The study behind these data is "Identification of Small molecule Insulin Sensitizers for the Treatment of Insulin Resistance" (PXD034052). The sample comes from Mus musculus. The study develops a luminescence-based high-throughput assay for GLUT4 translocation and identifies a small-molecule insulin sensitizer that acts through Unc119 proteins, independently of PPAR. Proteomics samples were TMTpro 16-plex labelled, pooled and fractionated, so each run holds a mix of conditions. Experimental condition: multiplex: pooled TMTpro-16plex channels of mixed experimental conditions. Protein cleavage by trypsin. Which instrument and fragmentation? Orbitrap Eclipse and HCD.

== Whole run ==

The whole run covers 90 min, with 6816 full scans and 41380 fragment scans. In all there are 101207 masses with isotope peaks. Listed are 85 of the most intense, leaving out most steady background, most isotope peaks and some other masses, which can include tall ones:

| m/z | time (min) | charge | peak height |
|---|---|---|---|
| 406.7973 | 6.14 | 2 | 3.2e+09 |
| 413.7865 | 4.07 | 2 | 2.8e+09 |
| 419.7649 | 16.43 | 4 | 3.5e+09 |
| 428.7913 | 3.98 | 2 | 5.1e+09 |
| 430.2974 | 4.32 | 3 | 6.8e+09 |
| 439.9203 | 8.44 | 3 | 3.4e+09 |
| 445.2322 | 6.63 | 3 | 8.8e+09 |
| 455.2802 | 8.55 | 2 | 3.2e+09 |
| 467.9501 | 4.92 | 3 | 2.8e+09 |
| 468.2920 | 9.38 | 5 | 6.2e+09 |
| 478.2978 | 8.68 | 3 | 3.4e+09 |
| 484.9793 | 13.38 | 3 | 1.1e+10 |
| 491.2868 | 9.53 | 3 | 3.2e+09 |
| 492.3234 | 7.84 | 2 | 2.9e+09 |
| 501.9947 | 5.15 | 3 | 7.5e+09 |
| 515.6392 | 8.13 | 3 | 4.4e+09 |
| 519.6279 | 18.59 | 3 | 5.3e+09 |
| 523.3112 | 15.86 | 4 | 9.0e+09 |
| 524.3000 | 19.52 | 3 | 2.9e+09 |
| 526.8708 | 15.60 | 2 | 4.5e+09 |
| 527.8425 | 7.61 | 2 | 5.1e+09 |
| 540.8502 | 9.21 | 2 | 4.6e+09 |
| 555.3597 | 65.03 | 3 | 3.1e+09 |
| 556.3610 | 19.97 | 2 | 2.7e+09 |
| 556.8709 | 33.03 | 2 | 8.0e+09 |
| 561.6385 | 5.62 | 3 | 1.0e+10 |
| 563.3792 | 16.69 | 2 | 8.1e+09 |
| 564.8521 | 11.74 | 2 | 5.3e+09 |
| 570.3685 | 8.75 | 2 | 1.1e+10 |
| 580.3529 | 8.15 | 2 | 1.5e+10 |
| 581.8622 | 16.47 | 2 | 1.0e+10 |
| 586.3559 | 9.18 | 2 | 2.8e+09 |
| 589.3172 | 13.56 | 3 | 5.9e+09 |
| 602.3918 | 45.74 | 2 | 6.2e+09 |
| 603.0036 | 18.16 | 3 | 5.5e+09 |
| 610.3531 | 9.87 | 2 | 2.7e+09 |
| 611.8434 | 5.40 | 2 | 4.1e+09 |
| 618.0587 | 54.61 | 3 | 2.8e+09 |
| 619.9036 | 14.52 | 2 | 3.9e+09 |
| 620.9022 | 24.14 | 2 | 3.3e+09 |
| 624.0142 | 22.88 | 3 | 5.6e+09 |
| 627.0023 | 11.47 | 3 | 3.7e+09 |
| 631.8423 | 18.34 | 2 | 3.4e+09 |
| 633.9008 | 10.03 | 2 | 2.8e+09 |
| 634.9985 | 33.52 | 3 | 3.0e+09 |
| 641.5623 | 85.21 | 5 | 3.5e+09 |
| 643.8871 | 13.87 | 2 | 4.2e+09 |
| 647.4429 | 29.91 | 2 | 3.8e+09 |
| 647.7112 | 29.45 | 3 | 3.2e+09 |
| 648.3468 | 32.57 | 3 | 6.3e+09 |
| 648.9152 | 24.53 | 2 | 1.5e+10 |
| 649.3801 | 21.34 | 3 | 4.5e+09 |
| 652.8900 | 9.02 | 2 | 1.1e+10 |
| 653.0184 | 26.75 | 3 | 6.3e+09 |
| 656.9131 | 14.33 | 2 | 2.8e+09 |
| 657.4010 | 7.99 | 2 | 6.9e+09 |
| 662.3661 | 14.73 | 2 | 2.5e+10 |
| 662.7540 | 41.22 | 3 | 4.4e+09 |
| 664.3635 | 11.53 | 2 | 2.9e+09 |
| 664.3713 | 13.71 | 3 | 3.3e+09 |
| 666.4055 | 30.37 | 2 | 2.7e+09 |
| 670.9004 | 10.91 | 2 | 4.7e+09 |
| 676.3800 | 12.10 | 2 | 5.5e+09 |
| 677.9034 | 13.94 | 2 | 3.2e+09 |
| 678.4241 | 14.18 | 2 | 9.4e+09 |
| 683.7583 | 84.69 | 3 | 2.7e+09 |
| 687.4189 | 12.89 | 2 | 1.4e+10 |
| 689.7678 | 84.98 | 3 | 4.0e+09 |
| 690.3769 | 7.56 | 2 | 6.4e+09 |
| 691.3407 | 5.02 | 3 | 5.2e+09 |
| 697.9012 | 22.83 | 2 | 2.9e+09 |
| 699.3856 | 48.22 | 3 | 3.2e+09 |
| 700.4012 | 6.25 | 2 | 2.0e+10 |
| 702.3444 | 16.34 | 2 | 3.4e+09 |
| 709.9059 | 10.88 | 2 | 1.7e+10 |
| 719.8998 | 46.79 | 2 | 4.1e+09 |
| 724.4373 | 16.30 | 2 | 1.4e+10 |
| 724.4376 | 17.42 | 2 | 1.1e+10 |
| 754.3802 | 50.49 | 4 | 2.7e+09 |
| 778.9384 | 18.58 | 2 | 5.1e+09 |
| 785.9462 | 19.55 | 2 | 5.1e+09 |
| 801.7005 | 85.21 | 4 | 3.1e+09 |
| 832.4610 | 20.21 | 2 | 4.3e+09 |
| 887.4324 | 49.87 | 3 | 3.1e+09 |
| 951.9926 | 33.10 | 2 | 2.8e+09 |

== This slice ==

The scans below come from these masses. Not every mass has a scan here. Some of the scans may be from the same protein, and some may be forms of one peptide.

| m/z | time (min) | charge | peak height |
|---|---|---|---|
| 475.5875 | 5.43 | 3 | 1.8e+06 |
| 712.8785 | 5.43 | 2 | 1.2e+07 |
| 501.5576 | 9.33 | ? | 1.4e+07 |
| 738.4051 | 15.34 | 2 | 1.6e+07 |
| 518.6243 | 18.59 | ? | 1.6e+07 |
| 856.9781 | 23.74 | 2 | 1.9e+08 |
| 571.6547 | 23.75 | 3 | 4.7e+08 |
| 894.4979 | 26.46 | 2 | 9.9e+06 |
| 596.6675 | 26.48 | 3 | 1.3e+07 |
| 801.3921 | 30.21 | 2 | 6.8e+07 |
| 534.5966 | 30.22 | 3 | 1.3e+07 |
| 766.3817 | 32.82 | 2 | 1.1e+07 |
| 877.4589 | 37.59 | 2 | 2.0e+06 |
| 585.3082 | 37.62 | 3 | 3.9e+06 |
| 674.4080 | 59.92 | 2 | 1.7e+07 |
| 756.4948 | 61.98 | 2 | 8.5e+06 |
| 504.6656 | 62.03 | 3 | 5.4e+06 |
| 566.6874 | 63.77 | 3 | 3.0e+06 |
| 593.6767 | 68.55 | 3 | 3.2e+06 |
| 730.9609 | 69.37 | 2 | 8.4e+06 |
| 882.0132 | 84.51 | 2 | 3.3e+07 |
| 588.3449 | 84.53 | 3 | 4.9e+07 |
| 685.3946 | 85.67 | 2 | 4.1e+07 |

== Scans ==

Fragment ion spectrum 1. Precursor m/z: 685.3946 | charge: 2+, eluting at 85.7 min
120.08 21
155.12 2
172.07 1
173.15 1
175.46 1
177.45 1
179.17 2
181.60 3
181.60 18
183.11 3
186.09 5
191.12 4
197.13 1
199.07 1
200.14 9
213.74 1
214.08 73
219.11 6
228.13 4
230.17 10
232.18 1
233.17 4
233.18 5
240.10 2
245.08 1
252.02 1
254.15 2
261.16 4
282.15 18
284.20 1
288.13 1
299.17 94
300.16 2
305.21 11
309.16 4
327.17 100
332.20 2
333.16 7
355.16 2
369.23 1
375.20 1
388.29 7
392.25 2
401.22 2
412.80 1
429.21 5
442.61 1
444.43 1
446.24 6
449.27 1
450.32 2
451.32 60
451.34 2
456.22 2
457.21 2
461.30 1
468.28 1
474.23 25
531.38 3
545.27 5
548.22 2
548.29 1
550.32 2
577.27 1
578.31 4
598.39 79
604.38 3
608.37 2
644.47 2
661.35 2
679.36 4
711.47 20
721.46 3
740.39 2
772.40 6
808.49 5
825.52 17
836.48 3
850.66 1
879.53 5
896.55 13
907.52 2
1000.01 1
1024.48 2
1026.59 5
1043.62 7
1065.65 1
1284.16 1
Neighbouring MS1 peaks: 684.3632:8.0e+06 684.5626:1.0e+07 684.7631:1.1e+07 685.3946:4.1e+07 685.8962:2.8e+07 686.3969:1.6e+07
Interpreted peaks: 451.32 (y1 +K(tmtpro)), 598.39 (y2 +F), 711.47 (y3 +L), 825.52 (y4 +N), 896.55 (y5 +A), 1043.62 (y6 +F), 214.08 (b2 +(ac)-GN), 327.17 (b3 +I), 474.23 (b4 +F), 545.27 (b5 +A), 772.40 (b7 +NL), 808.49 (y4-NH3), 879.53 (y5-NH3), 1026.59 (y6-NH3), 309.16 (b3-H2O), 456.22 (b4-H2O), 457.21 (b4-NH3), 186.09 (a2), 299.17 (a3), 446.24 (a4), 191.12 (internal-FA-CO), 200.14 (internal-NI-CO), 219.11 (internal-FA), 228.13 (internal-NI), 233.17 (internal-IF-CO), 261.16 (internal-IF), 332.20 (internal-IFA), 333.16 (internal-FAN), 375.20 (internal-NIF), 120.08 (immonium F), 305.21 (intact tag)
Candidate: (ac)-GNIFANLFK(tmtpro) (almost certain, 99%)
Source protein: ADP-ribosylation factor 1 (Arf1, P84078)

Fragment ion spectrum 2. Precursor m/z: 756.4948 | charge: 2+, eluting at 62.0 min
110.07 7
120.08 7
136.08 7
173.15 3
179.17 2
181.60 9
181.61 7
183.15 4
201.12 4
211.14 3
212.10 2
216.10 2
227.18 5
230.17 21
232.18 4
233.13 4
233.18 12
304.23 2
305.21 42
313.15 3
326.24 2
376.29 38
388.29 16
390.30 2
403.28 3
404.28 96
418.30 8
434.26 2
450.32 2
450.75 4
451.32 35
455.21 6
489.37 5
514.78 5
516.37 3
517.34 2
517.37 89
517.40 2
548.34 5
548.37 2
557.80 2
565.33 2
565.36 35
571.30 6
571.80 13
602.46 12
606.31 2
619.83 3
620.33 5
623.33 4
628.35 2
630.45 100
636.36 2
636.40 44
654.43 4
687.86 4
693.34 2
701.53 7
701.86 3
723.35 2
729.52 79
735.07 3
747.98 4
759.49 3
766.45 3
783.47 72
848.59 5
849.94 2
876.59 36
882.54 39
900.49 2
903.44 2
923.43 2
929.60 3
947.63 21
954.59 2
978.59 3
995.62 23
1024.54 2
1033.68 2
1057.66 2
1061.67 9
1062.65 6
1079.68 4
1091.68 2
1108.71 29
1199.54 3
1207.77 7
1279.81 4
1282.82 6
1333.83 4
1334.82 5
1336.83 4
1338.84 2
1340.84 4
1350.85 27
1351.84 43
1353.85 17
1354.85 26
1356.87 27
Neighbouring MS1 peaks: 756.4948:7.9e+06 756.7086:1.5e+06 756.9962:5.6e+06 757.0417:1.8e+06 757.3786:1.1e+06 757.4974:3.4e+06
Interpreted peaks: 451.32 (y1 +K(tmtpro)), 565.36 (y2 +N), 636.40 (y3 +A), 783.47 (y4 +F), 882.54 (y5 +V), 995.62 (y6 +L), 1108.71 (y7 +L), 404.28 (b1 +(tmtpro)-V), 517.37 (b2 +L), 630.45 (b3 +L), 729.52 (b4 +V), 876.59 (b5 +F), 947.63 (b6 +A), 1061.67 (b7 +N), 548.34 (y2-NH3), 766.45 (y4-NH3), 978.59 (y6-NH3), 1091.68 (y7-NH3), 376.29 (a1), 489.37 (a2), 602.46 (a3), 701.53 (a4), 848.59 (a5), 1033.68 (a7), 747.98 (precursor-NH3(2+)), 227.18 (internal-LL), 326.24 (internal-LLV), 120.08 (immonium F), 305.21 (intact tag)
Candidate: (tmtpro)-VLLVFANK(tmtpro) (almost certain, 99%)
Source protein: ADP-ribosylation factor 1 (Arf1, P84078) (or a close relative)

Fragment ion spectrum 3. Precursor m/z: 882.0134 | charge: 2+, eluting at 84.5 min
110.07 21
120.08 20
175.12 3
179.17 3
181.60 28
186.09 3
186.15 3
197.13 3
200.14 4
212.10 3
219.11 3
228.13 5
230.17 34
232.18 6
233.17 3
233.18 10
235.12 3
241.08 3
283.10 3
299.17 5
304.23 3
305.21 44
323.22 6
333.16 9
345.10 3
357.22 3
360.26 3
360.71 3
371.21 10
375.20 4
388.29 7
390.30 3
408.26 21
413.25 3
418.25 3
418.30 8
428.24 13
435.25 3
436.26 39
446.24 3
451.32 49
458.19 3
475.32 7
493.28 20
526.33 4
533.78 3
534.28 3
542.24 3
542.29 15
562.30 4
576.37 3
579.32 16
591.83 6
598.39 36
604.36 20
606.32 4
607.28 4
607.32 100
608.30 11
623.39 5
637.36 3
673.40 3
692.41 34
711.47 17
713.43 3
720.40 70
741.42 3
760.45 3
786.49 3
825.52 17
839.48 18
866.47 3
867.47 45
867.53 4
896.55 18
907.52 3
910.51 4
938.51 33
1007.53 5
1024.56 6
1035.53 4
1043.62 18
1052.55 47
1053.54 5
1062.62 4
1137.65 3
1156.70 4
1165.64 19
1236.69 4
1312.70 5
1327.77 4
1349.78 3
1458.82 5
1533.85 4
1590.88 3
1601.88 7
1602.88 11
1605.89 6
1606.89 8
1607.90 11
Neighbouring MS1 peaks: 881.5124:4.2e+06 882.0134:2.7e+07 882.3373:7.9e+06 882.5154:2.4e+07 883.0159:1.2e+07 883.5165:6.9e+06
Relative to scan 1, the neutral mass is about 393.24 Da heavier. Recurring here: that scan's y1, y2, y3, y4, y5 and y6. Shifted by that mass: that scan's b2 to 607.32 (b3 here), b3 to 720.40 (b4 here), b4 to 867.47 (b5 here), b5 to 938.51 (b6 here), b7 to 1165.64 (b8 here).
Interpreted peaks: 451.32 (y1 +K(tmtpro)), 598.39 (y2 +F), 711.47 (y3 +L), 825.52 (y4 +N), 896.55 (y5 +A), 1043.62 (y6 +F), 1156.70 (y7 +I), 1327.77 (y9 +GN), 436.26 (b1 +(tmtpro)-M), 493.28 (b2 +G), 607.32 (b3 +N), 720.40 (b4 +I), 867.47 (b5 +F), 938.51 (b6 +A), 1052.55 (b7 +N), 1165.64 (b8 +L), 1312.70 (b9 +F), 1035.53 (b7-NH3), 408.26 (a1), 579.32 (a3), 692.41 (a4), 839.48 (a5), 910.51 (a6), 1024.56 (a7), 186.09 (internal-AN), 200.14 (internal-NI-CO), 219.11 (internal-FA), 228.13 (internal-NI), 299.17 (internal-ANL), 333.16 (internal-FAN), 375.20 (internal-NIF), 446.24 (internal-NIFA), 120.08 (immonium F), 305.21 (intact tag)
Candidate: (tmtpro)-MGNIFANLFK(tmtpro) (almost certain, 99%)
Source protein: ADP-ribosylation factor 1 (Arf1, P84078)

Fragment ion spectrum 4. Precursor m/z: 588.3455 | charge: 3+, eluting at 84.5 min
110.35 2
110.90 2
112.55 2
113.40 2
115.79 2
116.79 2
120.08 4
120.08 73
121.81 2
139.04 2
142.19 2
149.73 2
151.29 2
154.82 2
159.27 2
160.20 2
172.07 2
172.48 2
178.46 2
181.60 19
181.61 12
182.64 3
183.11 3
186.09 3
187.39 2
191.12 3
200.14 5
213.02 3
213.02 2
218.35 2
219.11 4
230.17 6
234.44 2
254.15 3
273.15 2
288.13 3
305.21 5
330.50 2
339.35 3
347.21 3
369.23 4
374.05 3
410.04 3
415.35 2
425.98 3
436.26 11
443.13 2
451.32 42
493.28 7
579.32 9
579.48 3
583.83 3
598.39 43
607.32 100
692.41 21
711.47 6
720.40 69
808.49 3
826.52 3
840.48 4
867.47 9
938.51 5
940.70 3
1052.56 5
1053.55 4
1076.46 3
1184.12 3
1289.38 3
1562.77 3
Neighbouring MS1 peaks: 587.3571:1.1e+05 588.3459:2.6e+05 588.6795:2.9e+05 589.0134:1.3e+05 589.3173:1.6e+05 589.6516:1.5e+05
Same neutral mass as scan 3, in a different charge state and at about the same time. Shared peaks include scan 3's b3, b4, b5, b6, b7, y1, y2 and y3.
Interpreted peaks: 451.32 (y1 +K(tmtpro)), 598.39 (y2 +F), 711.47 (y3 +L), 436.26 (b1 +(tmtpro)-M), 493.28 (b2 +G), 607.32 (b3 +N), 720.40 (b4 +I), 867.47 (b5 +F), 938.51 (b6 +A), 1052.56 (b7 +N), 808.49 (y4-NH3), 579.32 (a3), 692.41 (a4), 172.07 (internal-GN), 186.09 (internal-AN), 191.12 (internal-FA-CO), 219.11 (internal-FA), 120.08 (immonium F), 305.21 (intact tag)
Candidate: (tmtpro)-MGNIFANLFK(tmtpro) (almost certain, 99%)
Source protein: ADP-ribosylation factor 1 (Arf1, P84078)

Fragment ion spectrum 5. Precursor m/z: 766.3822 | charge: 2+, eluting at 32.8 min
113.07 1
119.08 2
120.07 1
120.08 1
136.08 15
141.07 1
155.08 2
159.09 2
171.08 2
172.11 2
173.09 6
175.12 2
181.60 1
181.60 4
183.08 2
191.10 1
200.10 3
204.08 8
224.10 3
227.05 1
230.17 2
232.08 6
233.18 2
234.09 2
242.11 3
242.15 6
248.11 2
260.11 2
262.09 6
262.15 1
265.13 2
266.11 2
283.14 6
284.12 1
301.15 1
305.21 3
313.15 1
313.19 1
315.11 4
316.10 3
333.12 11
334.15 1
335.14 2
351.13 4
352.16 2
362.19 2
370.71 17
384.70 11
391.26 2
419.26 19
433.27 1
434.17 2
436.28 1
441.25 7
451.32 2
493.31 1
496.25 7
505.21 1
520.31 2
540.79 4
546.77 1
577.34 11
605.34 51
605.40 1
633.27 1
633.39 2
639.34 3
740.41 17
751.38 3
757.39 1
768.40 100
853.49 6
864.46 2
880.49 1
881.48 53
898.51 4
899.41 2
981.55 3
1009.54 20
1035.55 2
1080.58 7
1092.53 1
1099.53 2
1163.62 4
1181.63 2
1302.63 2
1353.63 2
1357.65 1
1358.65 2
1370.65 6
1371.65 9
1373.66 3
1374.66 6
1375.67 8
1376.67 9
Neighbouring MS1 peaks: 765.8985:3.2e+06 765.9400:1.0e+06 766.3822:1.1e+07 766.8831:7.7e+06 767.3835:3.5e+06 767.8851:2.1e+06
Interpreted peaks: 120.07 (y1 +T), 191.10 (y2 +A), 351.13 (y3 +C(cam)), 419.26 (b1 +(tmtpro)-N), 605.34 (b2 +W), 768.40 (b3 +Y), 881.48 (b4 +I), 1009.54 (b5 +Q), 1080.58 (b6 +A), 1181.63 (b7 +T), 173.09 (y2-H2O), 333.12 (y3-H2O), 434.17 (y4-H2O), 505.21 (y5-H2O), 633.27 (y6-H2O), 751.38 (b3-NH3), 864.46 (b4-NH3), 1163.62 (b7-H2O), 391.26 (a1), 577.34 (a2), 740.41 (a3), 853.49 (a4), 981.55 (a5), 172.11 (internal-QA-CO), 200.10 (internal-QA), 204.08 (internal-C(cam)A-CO), 232.08 (internal-C(cam)A), 234.09 (internal-TC(cam)-CO), 242.15 (internal-IQ), 262.09 (internal-TC(cam)), 283.14 (internal-QAT-H2O), 301.15 (internal-QAT), 313.19 (internal-IQA), 136.08 (immonium Y), 159.09 (immonium W), 305.21 (intact tag)
Candidate: (tmtpro)-NWYIQATC(cam)AT (almost certain, 99%)
Source protein: ADP-ribosylation factor 1 (Arf1, P84078) (or a close relative)

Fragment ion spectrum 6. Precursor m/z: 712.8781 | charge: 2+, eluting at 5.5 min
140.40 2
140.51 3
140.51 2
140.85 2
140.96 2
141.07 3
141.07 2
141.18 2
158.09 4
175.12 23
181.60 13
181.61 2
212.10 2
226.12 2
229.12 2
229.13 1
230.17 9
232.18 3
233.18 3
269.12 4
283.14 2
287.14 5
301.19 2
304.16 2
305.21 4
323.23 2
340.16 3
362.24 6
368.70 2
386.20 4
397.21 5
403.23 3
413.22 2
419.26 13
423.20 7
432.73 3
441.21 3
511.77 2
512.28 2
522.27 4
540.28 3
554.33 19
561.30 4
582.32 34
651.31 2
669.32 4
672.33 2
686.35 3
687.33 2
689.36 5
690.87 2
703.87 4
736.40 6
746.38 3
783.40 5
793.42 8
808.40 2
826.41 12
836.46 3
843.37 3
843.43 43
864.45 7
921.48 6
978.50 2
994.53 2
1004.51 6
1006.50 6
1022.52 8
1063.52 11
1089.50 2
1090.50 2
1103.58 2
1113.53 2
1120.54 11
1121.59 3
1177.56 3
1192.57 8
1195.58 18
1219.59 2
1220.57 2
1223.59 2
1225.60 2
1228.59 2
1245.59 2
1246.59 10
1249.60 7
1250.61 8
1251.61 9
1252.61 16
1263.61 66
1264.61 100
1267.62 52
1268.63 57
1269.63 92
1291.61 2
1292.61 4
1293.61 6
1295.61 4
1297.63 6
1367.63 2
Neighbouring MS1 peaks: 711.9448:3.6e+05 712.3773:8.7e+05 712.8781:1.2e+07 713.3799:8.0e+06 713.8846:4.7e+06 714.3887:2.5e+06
Interpreted peaks: 175.12 (y1 +R), 304.16 (y2 +E), 403.23 (y3 +V), 561.30 (y5 +GT), 689.36 (y7 +GA), 746.38 (y8 +G), 843.43 (y9 +P), 1006.50 (y10 +Y), 1063.52 (y11 +G), 362.24 (b1 +(tmtpro)-G), 419.26 (b2 +G), 582.32 (b3 +Y), 736.40 (b5 +PG), 793.42 (b6 +G), 864.45 (b7 +A), 921.48 (b8 +G), 1022.52 (b9 +T), 1121.59 (b10 +V), 158.09 (y1-NH3), 287.14 (y2-NH3), 386.20 (y3-NH3), 672.33 (y7-NH3), 826.41 (y9-NH3), 413.22 (y9-H2O(2+)), 1004.51 (b9-H2O), 1103.58 (b10-H2O), 554.33 (a3), 836.46 (a7), 994.53 (a9), 703.87 (precursor-H2O(2+)), 212.10 (internal-PGG), 283.14 (internal-PGGA), 340.16 (internal-PGGAG), 441.21 (internal-PGGAGT), 305.21 (intact tag)
Candidate: (tmtpro)-GGYPGGAGTVER (almost certain, 99%)
Source protein: Frizzled-1 (Fzd1, O70421)

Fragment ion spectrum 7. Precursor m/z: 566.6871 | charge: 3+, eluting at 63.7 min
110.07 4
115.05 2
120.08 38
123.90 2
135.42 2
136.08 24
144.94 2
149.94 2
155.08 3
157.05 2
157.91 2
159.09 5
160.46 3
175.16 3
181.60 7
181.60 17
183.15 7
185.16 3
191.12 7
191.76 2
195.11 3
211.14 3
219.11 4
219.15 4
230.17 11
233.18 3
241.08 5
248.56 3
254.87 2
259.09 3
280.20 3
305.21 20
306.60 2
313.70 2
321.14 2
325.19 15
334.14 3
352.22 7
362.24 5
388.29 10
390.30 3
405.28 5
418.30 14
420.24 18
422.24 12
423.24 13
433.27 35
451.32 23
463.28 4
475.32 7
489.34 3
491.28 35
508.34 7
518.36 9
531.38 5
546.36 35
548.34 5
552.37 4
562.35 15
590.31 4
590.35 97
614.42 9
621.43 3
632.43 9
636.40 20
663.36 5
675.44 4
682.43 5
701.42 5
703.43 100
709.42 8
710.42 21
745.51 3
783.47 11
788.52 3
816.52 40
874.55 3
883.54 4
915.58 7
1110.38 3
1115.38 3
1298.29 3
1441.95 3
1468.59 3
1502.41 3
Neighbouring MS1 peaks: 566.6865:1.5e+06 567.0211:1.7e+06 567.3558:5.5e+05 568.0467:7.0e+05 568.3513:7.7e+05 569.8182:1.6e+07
Relative to scan 2, this peptide measures about 186.06 Da heavier. Shared peaks include scan 2's y1, y3 and y4. Shifted by that mass: that scan's b1 to 590.35 (b3 here), b2 to 703.43 (b4 here), b3 to 816.52 (b5 here), b4 to 915.58 (b6 here).
Interpreted peaks: 451.32 (y1 +K(tmtpro)), 636.40 (y3 +AN), 783.47 (y4 +F), 420.24 (b1 +(tmtpro)-D), 491.28 (b2 +A), 590.35 (b3 +V), 703.43 (b4 +L), 816.52 (b5 +L), 915.58 (b6 +V), 548.34 (y2-NH3), 463.28 (a2), 562.35 (a3), 675.44 (a4), 788.52 (a5), 191.12 (internal-FA-CO), 219.11 (internal-FA), 120.08 (immonium F), 305.21 (intact tag)
Candidate: (tmtpro)-DAVLLVFANK(tmtpro) (almost certain, 98%)
Source protein: ADP-ribosylation factor 1 (Arf1, P84078) (or a close relative)

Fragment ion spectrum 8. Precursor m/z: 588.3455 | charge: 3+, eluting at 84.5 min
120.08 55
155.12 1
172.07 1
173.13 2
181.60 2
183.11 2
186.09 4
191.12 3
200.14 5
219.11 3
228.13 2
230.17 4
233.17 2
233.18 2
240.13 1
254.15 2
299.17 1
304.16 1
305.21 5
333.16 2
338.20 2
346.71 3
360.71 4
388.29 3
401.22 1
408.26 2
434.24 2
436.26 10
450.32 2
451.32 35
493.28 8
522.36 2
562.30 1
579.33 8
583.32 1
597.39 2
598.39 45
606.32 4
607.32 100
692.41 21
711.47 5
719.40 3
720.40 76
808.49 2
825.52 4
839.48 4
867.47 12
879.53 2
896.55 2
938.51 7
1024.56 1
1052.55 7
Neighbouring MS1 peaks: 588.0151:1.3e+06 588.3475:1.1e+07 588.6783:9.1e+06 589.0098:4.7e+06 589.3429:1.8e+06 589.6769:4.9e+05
Same precursor as scan 4 and at about the same time. Recurring here: that scan's b3, b4, b5, b6, b7, y1, y2 and y3.
Interpreted peaks: 451.32 (y1 +K(tmtpro)), 598.39 (y2 +F), 711.47 (y3 +L), 825.52 (y4 +N), 896.55 (y5 +A), 436.26 (b1 +(tmtpro)-M), 493.28 (b2 +G), 607.32 (b3 +N), 720.40 (b4 +I), 867.47 (b5 +F), 938.51 (b6 +A), 1052.55 (b7 +N), 808.49 (y4-NH3), 879.53 (y5-NH3), 408.26 (a1), 579.33 (a3), 692.41 (a4), 839.48 (a5), 1024.56 (a7), 172.07 (internal-GN), 186.09 (internal-AN), 191.12 (internal-FA-CO), 200.14 (internal-NI-CO), 219.11 (internal-FA), 228.13 (internal-NI), 299.17 (internal-ANL), 333.16 (internal-FAN), 120.08 (immonium F), 305.21 (intact tag)
Candidate: (tmtpro)-MGNIFANLFK(tmtpro) (almost certain, 99%)
Source protein: ADP-ribosylation factor 1 (Arf1, P84078)

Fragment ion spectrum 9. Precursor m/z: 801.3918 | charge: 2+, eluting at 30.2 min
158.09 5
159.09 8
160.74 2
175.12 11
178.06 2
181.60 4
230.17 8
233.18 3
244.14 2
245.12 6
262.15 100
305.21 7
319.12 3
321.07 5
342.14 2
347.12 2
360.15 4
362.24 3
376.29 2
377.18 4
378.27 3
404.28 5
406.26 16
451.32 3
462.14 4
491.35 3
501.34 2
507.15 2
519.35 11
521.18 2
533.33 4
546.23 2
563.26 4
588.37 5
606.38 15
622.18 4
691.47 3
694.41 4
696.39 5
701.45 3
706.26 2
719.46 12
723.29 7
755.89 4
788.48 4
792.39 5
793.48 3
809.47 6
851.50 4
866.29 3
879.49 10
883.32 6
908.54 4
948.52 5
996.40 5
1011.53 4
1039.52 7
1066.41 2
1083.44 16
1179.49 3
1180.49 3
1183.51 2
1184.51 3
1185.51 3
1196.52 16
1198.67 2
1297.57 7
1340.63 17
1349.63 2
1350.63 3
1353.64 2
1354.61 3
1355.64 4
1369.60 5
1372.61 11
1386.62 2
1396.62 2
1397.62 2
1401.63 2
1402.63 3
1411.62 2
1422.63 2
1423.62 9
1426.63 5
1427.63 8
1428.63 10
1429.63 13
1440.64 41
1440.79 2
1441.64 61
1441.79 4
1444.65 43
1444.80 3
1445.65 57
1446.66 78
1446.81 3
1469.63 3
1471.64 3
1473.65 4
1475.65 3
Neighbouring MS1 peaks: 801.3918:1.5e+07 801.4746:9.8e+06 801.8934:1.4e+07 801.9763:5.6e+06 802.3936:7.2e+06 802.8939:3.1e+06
Interpreted peaks: 175.12 (y1 +R), 262.15 (y2 +S), 377.18 (y3 +D), 563.26 (y4 +W), 723.29 (y5 +C(cam)), 883.32 (y6 +C(cam)), 996.40 (y7 +L), 1083.44 (y8 +S), 1196.52 (y9 +I), 406.26 (b1 +(tmtpro)-T), 519.35 (b2 +I), 606.38 (b3 +S), 719.46 (b4 +L), 879.49 (b5 +C(cam)), 1039.52 (b6 +C(cam)), 1340.63 (b8 +WD), 158.09 (y1-NH3), 244.14 (y2-H2O), 245.12 (y2-NH3), 360.15 (y3-NH3), 546.23 (y4-NH3), 706.26 (y5-NH3), 866.29 (y6-NH3), 1066.41 (y8-NH3), 1179.49 (y9-NH3), 501.34 (b2-H2O), 588.37 (b3-H2O), 701.45 (b4-H2O), 378.27 (a1), 491.35 (a2), 691.47 (a4), 851.50 (a5), 1011.53 (a6), 792.39 (precursor-H2O(2+)), 462.14 (internal-C(cam)WD), 507.15 (internal-C(cam)C(cam)W), 521.18 (internal-SLC(cam)C(cam)), 622.18 (internal-C(cam)C(cam)WD), 159.09 (immonium W), 305.21 (intact tag), 1180.49 (y9-NH3 13C)
Candidate: (tmtpro)-TISLC(cam)C(cam)WDSR (almost certain, 99%)
Source protein: Cleavage stimulation factor subunit 1 (Cstf1, Q99LC2)

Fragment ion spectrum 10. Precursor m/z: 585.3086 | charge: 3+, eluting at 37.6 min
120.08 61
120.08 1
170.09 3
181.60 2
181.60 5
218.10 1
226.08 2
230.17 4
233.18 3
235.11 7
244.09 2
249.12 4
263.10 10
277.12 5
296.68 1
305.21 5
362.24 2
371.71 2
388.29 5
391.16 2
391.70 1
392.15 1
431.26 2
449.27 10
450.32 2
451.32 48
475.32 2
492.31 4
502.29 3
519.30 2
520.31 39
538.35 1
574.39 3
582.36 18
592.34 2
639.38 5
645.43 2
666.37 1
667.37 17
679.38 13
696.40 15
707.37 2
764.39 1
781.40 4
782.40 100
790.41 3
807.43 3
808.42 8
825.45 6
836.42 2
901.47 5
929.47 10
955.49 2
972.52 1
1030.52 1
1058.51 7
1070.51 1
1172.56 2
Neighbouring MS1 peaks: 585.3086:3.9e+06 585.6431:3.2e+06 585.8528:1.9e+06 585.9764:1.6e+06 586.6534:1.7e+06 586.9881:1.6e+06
Interpreted peaks: 451.32 (y1 +K(tmtpro)), 582.36 (y2 +M), 696.40 (y3 +N), 825.45 (y4 +E), 972.52 (y5 +F), 362.24 (b1 +(tmtpro)-G), 449.27 (b2 +S), 520.31 (b3 +A), 667.37 (b4 +F), 782.40 (b5 +D), 929.47 (b6 +F), 1058.51 (b7 +E), 1172.56 (b8 +N), 679.38 (y3-NH3), 807.43 (y4-H2O), 808.42 (y4-NH3), 955.49 (y5-NH3), 1070.51 (y6-NH3), 431.26 (b2-H2O), 502.29 (b3-H2O), 764.39 (b5-H2O), 492.31 (a3), 639.38 (a4), 901.47 (a6), 1030.52 (a7), 226.08 (internal-EN-H2O), 235.11 (internal-FD-CO), 244.09 (internal-EN), 249.12 (internal-FE-CO), 263.10 (internal-FD), 277.12 (internal-FE), 391.16 (internal-FEN), 392.15 (internal-DFE), 120.08 (immonium F), 305.21 (intact tag)
Candidate: (tmtpro)-GSAFDFENMK(tmtpro) (almost certain, 99%)
Source protein: Rab GDP dissociation inhibitor alpha (Gdi1, P50396)

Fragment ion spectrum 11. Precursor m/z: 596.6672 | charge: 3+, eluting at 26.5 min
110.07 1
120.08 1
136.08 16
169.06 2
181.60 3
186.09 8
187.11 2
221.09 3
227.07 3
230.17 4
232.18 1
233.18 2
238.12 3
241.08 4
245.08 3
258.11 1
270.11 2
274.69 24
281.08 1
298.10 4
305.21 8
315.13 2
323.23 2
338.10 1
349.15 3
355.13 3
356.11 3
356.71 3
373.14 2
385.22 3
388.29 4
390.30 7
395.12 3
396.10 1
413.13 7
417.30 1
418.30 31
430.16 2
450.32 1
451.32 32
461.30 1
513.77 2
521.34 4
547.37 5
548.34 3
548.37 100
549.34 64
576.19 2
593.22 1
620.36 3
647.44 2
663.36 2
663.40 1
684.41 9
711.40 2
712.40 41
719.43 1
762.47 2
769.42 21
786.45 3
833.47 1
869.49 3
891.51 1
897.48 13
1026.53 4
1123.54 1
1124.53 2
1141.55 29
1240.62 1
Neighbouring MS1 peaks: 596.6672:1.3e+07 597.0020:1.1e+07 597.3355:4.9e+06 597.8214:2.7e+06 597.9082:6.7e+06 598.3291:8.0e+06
Interpreted peaks: 451.32 (y1 +K(tmtpro)), 548.37 (y2 +P), 274.69 (y2(2+)), 647.44 (y3 +V), 762.47 (y4 +D), 891.51 (y5 +E), 418.30 (b1 +(tmtpro)-L), 549.34 (b2 +M), 712.40 (b3 +Y), 769.42 (b4 +G), 897.48 (b5 +Q), 1026.53 (b6 +E), 1141.55 (b7 +D), 1240.62 (b8 +V), 1123.54 (b7-H2O), 1124.53 (b7-NH3), 390.30 (a1), 521.34 (a2), 684.41 (a3), 869.49 (a5), 186.09 (internal-GQ), 221.09 (internal-YG), 227.07 (internal-ED-H2O), 245.08 (internal-ED), 258.11 (internal-QE), 315.13 (internal-GQE), 349.15 (internal-YGQ), 355.13 (internal-QED-H2O), 373.14 (internal-QED), 430.16 (internal-GQED), 136.08 (immonium Y), 305.21 (intact tag)
Candidate: (tmtpro)-LMYGQEDVPK(tmtpro) (almost certain, 99%)
Source protein: Large ribosomal subunit protein mL45 (Mrpl45, Q9D0Q7)

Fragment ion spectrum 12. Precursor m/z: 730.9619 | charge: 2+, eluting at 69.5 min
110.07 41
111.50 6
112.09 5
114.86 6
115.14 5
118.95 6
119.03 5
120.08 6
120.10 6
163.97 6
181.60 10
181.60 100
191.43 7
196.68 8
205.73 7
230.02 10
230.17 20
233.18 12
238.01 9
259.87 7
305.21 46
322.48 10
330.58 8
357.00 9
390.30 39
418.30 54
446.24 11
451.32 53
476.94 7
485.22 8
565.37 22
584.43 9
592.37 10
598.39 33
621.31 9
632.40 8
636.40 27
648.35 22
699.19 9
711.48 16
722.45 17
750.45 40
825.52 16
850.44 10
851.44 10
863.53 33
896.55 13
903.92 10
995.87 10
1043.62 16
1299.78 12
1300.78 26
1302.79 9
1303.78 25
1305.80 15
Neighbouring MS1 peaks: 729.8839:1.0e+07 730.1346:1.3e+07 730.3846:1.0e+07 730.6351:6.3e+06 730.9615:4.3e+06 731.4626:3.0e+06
Compared with scan 3, the neutral mass is about 302.10 Da lighter. Recurring here: scan 3's y1, y2, y3, y4, y5 and y6. Shifted by that mass: scan 3's b4 to 418.30 (b1 here), b5 to 565.37 (b2 here), b6 to 636.40 (b3 here), b7 to 750.45 (b4 here), b8 to 863.53 (b5 here).
Interpreted peaks: 451.32 (y1 +K(tmtpro)), 598.39 (y2 +F), 711.48 (y3 +L), 825.52 (y4 +N), 896.55 (y5 +A), 1043.62 (y6 +F), 418.30 (b1 +(tmtpro)-I), 565.37 (b2 +F), 636.40 (b3 +A), 750.45 (b4 +N), 863.53 (b5 +L), 390.30 (a1), 722.45 (precursor-NH3(2+)), 446.24 (internal-FANL), 120.08 (immonium F), 305.21 (intact tag)
Candidate: (tmtpro)-IFANLFK(tmtpro) (almost certain, 99%)
Source protein: ADP-ribosylation factor 1 (Arf1, P84078)

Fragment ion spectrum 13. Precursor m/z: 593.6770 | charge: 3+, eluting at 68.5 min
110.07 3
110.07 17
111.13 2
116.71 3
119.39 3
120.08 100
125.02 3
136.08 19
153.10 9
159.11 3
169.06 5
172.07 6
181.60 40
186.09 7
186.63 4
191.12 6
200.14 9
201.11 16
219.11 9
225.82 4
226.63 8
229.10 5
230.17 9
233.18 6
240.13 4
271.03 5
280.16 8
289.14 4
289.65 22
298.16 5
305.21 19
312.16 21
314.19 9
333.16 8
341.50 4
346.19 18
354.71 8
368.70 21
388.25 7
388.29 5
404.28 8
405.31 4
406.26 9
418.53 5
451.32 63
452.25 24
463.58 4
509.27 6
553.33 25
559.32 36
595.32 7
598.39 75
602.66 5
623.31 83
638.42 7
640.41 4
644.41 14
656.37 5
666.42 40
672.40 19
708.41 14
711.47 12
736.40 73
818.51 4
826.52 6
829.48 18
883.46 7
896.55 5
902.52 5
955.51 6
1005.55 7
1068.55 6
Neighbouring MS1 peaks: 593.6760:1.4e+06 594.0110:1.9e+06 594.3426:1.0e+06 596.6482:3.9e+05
Compared with scan 4, this peptide measures about 15.99 Da heavier. Recurring here: scan 4's y1, y2 and y3. Shifted by that mass: that scan's b1 to 452.25, b2 to 509.27, b3 to 623.31, b4 to 736.40, b5 to 883.46.
Interpreted peaks: 451.32 (y1 +K(tmtpro)), 598.39 (y2 +F), 711.47 (y3 +L), 896.55 (y5 +AN), 452.25 (b1 +(tmtpro)-M(ox)), 509.27 (b2 +G), 623.31 (b3 +N), 736.40 (b4 +I), 883.46 (b5 +F), 1068.55 (b7 +AN), 559.32 (b3-CH4SO), 672.40 (b4-CH4SO), 595.32 (a3), 708.41 (a4), 172.07 (internal-GN), 186.09 (internal-AN), 191.12 (internal-FA-CO), 219.11 (internal-FA), 333.16 (internal-FAN), 120.08 (immonium F), 305.21 (intact tag)
Candidate: (tmtpro)-M(ox)GNIFANLFK(tmtpro) (almost certain, 99%)
Source protein: ADP-ribosylation factor 1 (Arf1, P84078)

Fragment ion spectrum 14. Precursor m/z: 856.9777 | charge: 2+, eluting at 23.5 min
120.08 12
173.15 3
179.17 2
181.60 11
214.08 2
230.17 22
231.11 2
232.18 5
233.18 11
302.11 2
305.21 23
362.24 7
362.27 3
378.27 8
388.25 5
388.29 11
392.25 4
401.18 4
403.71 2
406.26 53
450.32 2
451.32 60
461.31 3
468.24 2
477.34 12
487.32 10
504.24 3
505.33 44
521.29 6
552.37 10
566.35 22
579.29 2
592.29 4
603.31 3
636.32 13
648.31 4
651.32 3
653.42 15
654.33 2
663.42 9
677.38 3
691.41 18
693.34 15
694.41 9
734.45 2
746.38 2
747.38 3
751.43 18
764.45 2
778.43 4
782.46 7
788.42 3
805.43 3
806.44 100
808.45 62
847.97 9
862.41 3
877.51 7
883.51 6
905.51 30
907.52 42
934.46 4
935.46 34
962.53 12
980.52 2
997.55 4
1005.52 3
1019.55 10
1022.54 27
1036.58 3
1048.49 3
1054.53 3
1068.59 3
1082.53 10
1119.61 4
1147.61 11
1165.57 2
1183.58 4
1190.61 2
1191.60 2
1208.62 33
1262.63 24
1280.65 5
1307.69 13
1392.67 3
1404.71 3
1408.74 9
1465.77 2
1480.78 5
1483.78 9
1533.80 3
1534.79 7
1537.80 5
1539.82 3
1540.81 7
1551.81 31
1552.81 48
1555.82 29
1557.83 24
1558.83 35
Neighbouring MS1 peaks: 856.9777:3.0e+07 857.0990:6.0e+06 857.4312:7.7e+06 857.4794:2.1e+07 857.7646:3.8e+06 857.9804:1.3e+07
Interpreted peaks: 451.32 (y1 +K(tmtpro)), 566.35 (y2 +D), 694.41 (y3 +Q), 751.43 (y4 +G), 808.45 (y5 +G), 907.52 (y6 +V), 1022.54 (y7 +D), 1208.62 (y8 +W), 1307.69 (y9 +V), 406.26 (b1 +(tmtpro)-T), 505.33 (b2 +V), 691.41 (b3 +W), 806.44 (b4 +D), 905.51 (b5 +V), 962.53 (b6 +G), 1019.55 (b7 +G), 1147.61 (b8 +Q), 1262.63 (b9 +D), 677.38 (y3-NH3), 1005.52 (y7-NH3), 1190.61 (y8-H2O), 1191.60 (y8-NH3), 487.32 (b2-H2O), 788.42 (b4-H2O), 378.27 (a1), 477.34 (a2), 663.42 (a3), 877.51 (a5), 1119.61 (a8), 847.97 (precursor-H2O(2+)), 302.11 (internal-WD), 401.18 (internal-VWD), 305.21 (intact tag)
Candidate: (tmtpro)-TVWDVGGQDK(tmtpro) (almost certain, 99%)
Source protein: ADP-ribosylation factor 1 (Arf1, P84078) (or a close relative)

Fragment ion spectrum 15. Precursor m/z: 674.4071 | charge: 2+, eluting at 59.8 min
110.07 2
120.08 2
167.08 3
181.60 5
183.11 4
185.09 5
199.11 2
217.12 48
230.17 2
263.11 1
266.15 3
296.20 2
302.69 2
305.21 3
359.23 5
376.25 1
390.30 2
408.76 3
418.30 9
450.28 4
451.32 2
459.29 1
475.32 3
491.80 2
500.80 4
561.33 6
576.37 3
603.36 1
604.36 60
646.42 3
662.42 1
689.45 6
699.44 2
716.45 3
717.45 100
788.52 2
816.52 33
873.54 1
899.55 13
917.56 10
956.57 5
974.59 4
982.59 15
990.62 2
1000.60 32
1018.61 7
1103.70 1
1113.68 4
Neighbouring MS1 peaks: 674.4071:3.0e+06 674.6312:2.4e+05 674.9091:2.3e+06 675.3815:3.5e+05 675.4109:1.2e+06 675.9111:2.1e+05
Interpreted peaks: 217.12 (y2 +PT), 418.30 (b1 +(tmtpro)-L), 475.32 (b2 +G), 604.36 (b3 +E), 717.45 (b4 +I), 816.52 (b5 +V), 917.56 (b6 +T), 1018.61 (b7 +T), 199.11 (y2-H2O), 699.44 (b4-H2O), 899.55 (b6-H2O), 1000.60 (b7-H2O), 1113.68 (b8-H2O), 390.30 (a1), 576.37 (a3), 689.45 (a4), 788.52 (a5), 990.62 (a7), 305.21 (intact tag)
Candidate: (tmtpro)-LGEIVTTIPT (almost certain, 99%)
Source protein: ADP-ribosylation factor 1 (Arf1, P84078) (or a close relative)

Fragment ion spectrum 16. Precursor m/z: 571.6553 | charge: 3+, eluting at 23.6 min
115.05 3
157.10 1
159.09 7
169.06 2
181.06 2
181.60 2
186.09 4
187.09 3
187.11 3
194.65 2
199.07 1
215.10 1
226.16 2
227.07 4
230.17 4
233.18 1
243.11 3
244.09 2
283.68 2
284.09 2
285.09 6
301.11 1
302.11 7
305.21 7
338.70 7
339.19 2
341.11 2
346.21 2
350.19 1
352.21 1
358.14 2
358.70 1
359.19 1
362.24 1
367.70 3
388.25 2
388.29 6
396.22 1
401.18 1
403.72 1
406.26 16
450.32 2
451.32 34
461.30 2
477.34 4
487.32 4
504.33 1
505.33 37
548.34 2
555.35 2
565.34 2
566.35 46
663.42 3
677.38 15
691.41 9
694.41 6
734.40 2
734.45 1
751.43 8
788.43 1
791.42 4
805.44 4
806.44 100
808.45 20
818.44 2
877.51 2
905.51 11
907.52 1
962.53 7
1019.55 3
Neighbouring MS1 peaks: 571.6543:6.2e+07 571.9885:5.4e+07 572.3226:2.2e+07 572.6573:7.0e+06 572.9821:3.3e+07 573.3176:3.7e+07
The same neutral mass as scan 14, in a different charge state and at about the same time. Recurring here: scan 14's b6, b7, y1, y2, y3, y4, y5 and y6.
Interpreted peaks: 451.32 (y1 +K(tmtpro)), 226.16 (y1(2+)), 566.35 (y2 +D), 283.68 (y2(2+)), 694.41 (y3 +Q), 751.43 (y4 +G), 808.45 (y5 +G), 907.52 (y6 +V), 406.26 (b1 +(tmtpro)-T), 505.33 (b2 +V), 691.41 (b3 +W), 806.44 (b4 +D), 905.51 (b5 +V), 962.53 (b6 +G), 1019.55 (b7 +G), 548.34 (y2-H2O), 677.38 (y3-NH3), 338.70 (y3-H2O(2+)), 339.19 (y3-NH3(2+)), 734.40 (y4-NH3), 367.70 (y4-NH3(2+)), 791.42 (y5-NH3), 396.22 (y5-NH3(2+)), 487.32 (b2-H2O), 788.43 (b4-H2O), 477.34 (a2), 663.42 (a3), 877.51 (a5), 115.05 (internal-GG), 157.10 (internal-VG), 186.09 (internal-GQ), 187.11 (internal-DV-CO), 215.10 (internal-DV), 243.11 (internal-GGQ), 244.09 (internal-QD), 301.11 (internal-GQD), 302.11 (internal-WD), 358.14 (internal-GGQD), 401.18 (internal-VWD), 159.09 (immonium W), 305.21 (intact tag)
Candidate: (tmtpro)-TVWDVGGQDK(tmtpro) (almost certain, 99%)
Source protein: ADP-ribosylation factor 1 (Arf1, P84078) (or a close relative)

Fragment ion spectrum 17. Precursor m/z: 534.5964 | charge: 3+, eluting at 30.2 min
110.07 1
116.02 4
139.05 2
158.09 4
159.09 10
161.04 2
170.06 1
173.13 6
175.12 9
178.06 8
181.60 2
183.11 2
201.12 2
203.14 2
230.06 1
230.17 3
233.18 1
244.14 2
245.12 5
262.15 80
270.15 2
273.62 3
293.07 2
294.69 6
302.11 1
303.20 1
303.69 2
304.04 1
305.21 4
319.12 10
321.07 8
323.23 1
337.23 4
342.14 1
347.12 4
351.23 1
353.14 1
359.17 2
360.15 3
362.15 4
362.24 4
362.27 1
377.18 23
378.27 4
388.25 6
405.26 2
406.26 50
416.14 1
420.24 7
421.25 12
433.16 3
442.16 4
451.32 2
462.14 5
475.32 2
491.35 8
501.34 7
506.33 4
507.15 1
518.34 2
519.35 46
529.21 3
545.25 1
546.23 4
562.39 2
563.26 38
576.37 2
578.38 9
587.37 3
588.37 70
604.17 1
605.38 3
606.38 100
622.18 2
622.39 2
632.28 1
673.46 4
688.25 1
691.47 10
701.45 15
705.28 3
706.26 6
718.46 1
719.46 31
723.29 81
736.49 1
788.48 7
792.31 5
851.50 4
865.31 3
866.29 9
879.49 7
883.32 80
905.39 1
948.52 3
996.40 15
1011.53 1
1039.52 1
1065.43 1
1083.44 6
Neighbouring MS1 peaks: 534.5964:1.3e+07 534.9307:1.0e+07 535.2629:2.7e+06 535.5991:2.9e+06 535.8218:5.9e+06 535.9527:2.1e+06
Same neutral mass as scan 9, in a different charge state and at about the same time. The peaks in common include that scan's y1, y2, y3, y4, y5, y6, y7 and y8.
Interpreted peaks: 175.12 (y1 +R), 262.15 (y2 +S), 377.18 (y3 +D), 563.26 (y4 +W), 723.29 (y5 +C(cam)), 362.15 (y5(2+)), 883.32 (y6 +C(cam)), 442.16 (y6(2+)), 996.40 (y7 +L), 1083.44 (y8 +S), 406.26 (b1 +(tmtpro)-T), 519.35 (b2 +I), 606.38 (b3 +S), 719.46 (b4 +L), 879.49 (b5 +C(cam)), 1039.52 (b6 +C(cam)), 158.09 (y1-NH3), 244.14 (y2-H2O), 245.12 (y2-NH3), 359.17 (y3-H2O), 360.15 (y3-NH3), 545.25 (y4-H2O), 546.23 (y4-NH3), 273.62 (y4-NH3(2+)), 705.28 (y5-H2O), 706.26 (y5-NH3), 353.14 (y5-H2O(2+)), 865.31 (y6-H2O), 866.29 (y6-NH3), 433.16 (y6-H2O(2+)), 1065.43 (y8-H2O), 501.34 (b2-H2O), 588.37 (b3-H2O), 701.45 (b4-H2O), 378.27 (a1), 491.35 (a2), 578.38 (a3), 691.47 (a4), 851.50 (a5), 1011.53 (a6), 173.13 (internal-IS-CO), 183.11 (internal-IS-H2O), 201.12 (internal-IS), 293.07 (internal-C(cam)C(cam)-CO), 302.11 (internal-WD), 319.12 (internal-C(cam)W-CO), 321.07 (internal-C(cam)C(cam)), 347.12 (internal-C(cam)W), 462.14 (internal-C(cam)WD), 507.15 (internal-C(cam)C(cam)W), 622.18 (internal-C(cam)C(cam)WD), 159.09 (immonium W), 305.21 (intact tag)
Candidate: (tmtpro)-TISLC(cam)C(cam)WDSR (almost certain, 99%)
Source protein: Cleavage stimulation factor subunit 1 (Cstf1, Q99LC2)

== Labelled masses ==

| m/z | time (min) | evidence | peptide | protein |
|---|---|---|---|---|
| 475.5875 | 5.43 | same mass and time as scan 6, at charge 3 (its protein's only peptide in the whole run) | (tmtpro)-GGYPGGAGTVER | Fzd1 (rests on one peptide) |
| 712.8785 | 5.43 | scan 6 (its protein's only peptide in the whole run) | (tmtpro)-GGYPGGAGTVER | Fzd1 (rests on one peptide) |
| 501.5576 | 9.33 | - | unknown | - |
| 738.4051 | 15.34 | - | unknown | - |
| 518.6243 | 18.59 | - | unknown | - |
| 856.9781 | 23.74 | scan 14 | (tmtpro)-TVWDVGGQDK(tmtpro) | Arf1 (or a close relative) |
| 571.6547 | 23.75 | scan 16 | (tmtpro)-TVWDVGGQDK(tmtpro) | Arf1 (or a close relative) |
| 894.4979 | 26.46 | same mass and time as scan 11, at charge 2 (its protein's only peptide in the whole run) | (tmtpro)-LMYGQEDVPK(tmtpro) | Mrpl45 (rests on one peptide) |
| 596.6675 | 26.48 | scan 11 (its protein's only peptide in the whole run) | (tmtpro)-LMYGQEDVPK(tmtpro) | Mrpl45 (rests on one peptide) |
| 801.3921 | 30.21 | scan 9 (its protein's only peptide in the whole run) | (tmtpro)-TISLC(cam)C(cam)WDSR | Cstf1 (rests on one peptide) |
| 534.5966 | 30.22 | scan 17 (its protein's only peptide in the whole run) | (tmtpro)-TISLC(cam)C(cam)WDSR | Cstf1 (rests on one peptide) |
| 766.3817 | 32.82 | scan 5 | (tmtpro)-NWYIQATC(cam)AT | Arf1 (or a close relative) |
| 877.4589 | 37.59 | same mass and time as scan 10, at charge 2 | (tmtpro)-GSAFDFENMK(tmtpro) | Gdi1 |
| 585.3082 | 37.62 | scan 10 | (tmtpro)-GSAFDFENMK(tmtpro) | Gdi1 |
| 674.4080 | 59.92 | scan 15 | (tmtpro)-LGEIVTTIPT | Arf1 (or a close relative) |
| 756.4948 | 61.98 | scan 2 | (tmtpro)-VLLVFANK(tmtpro) | Arf1 (or a close relative) |
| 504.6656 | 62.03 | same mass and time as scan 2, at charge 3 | (tmtpro)-VLLVFANK(tmtpro) | Arf1 (or a close relative) |
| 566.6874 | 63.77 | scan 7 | (tmtpro)-DAVLLVFANK(tmtpro) | Arf1 (or a close relative) |
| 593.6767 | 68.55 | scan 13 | (tmtpro)-M(ox)GNIFANLFK(tmtpro) | Arf1 |
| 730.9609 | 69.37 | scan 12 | (tmtpro)-IFANLFK(tmtpro) | Arf1 |
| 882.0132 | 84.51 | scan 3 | (tmtpro)-MGNIFANLFK(tmtpro) | Arf1 |
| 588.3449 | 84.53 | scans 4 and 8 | (tmtpro)-MGNIFANLFK(tmtpro) | Arf1 |
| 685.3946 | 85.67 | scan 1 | (ac)-GNIFANLFK(tmtpro) | Arf1 |

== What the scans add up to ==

- Scans 1, 2, 3, 4, 5, 7, 8, 12, 13, 14, 15 and 16: 8 peptides of ADP-ribosylation factor 1 (Arf1, P84078). These scans cover residues 1-10, 39-48, 64-73, 118-127 and 152-161 of its 181 residues. 5 of the peptides could also come from a close relative.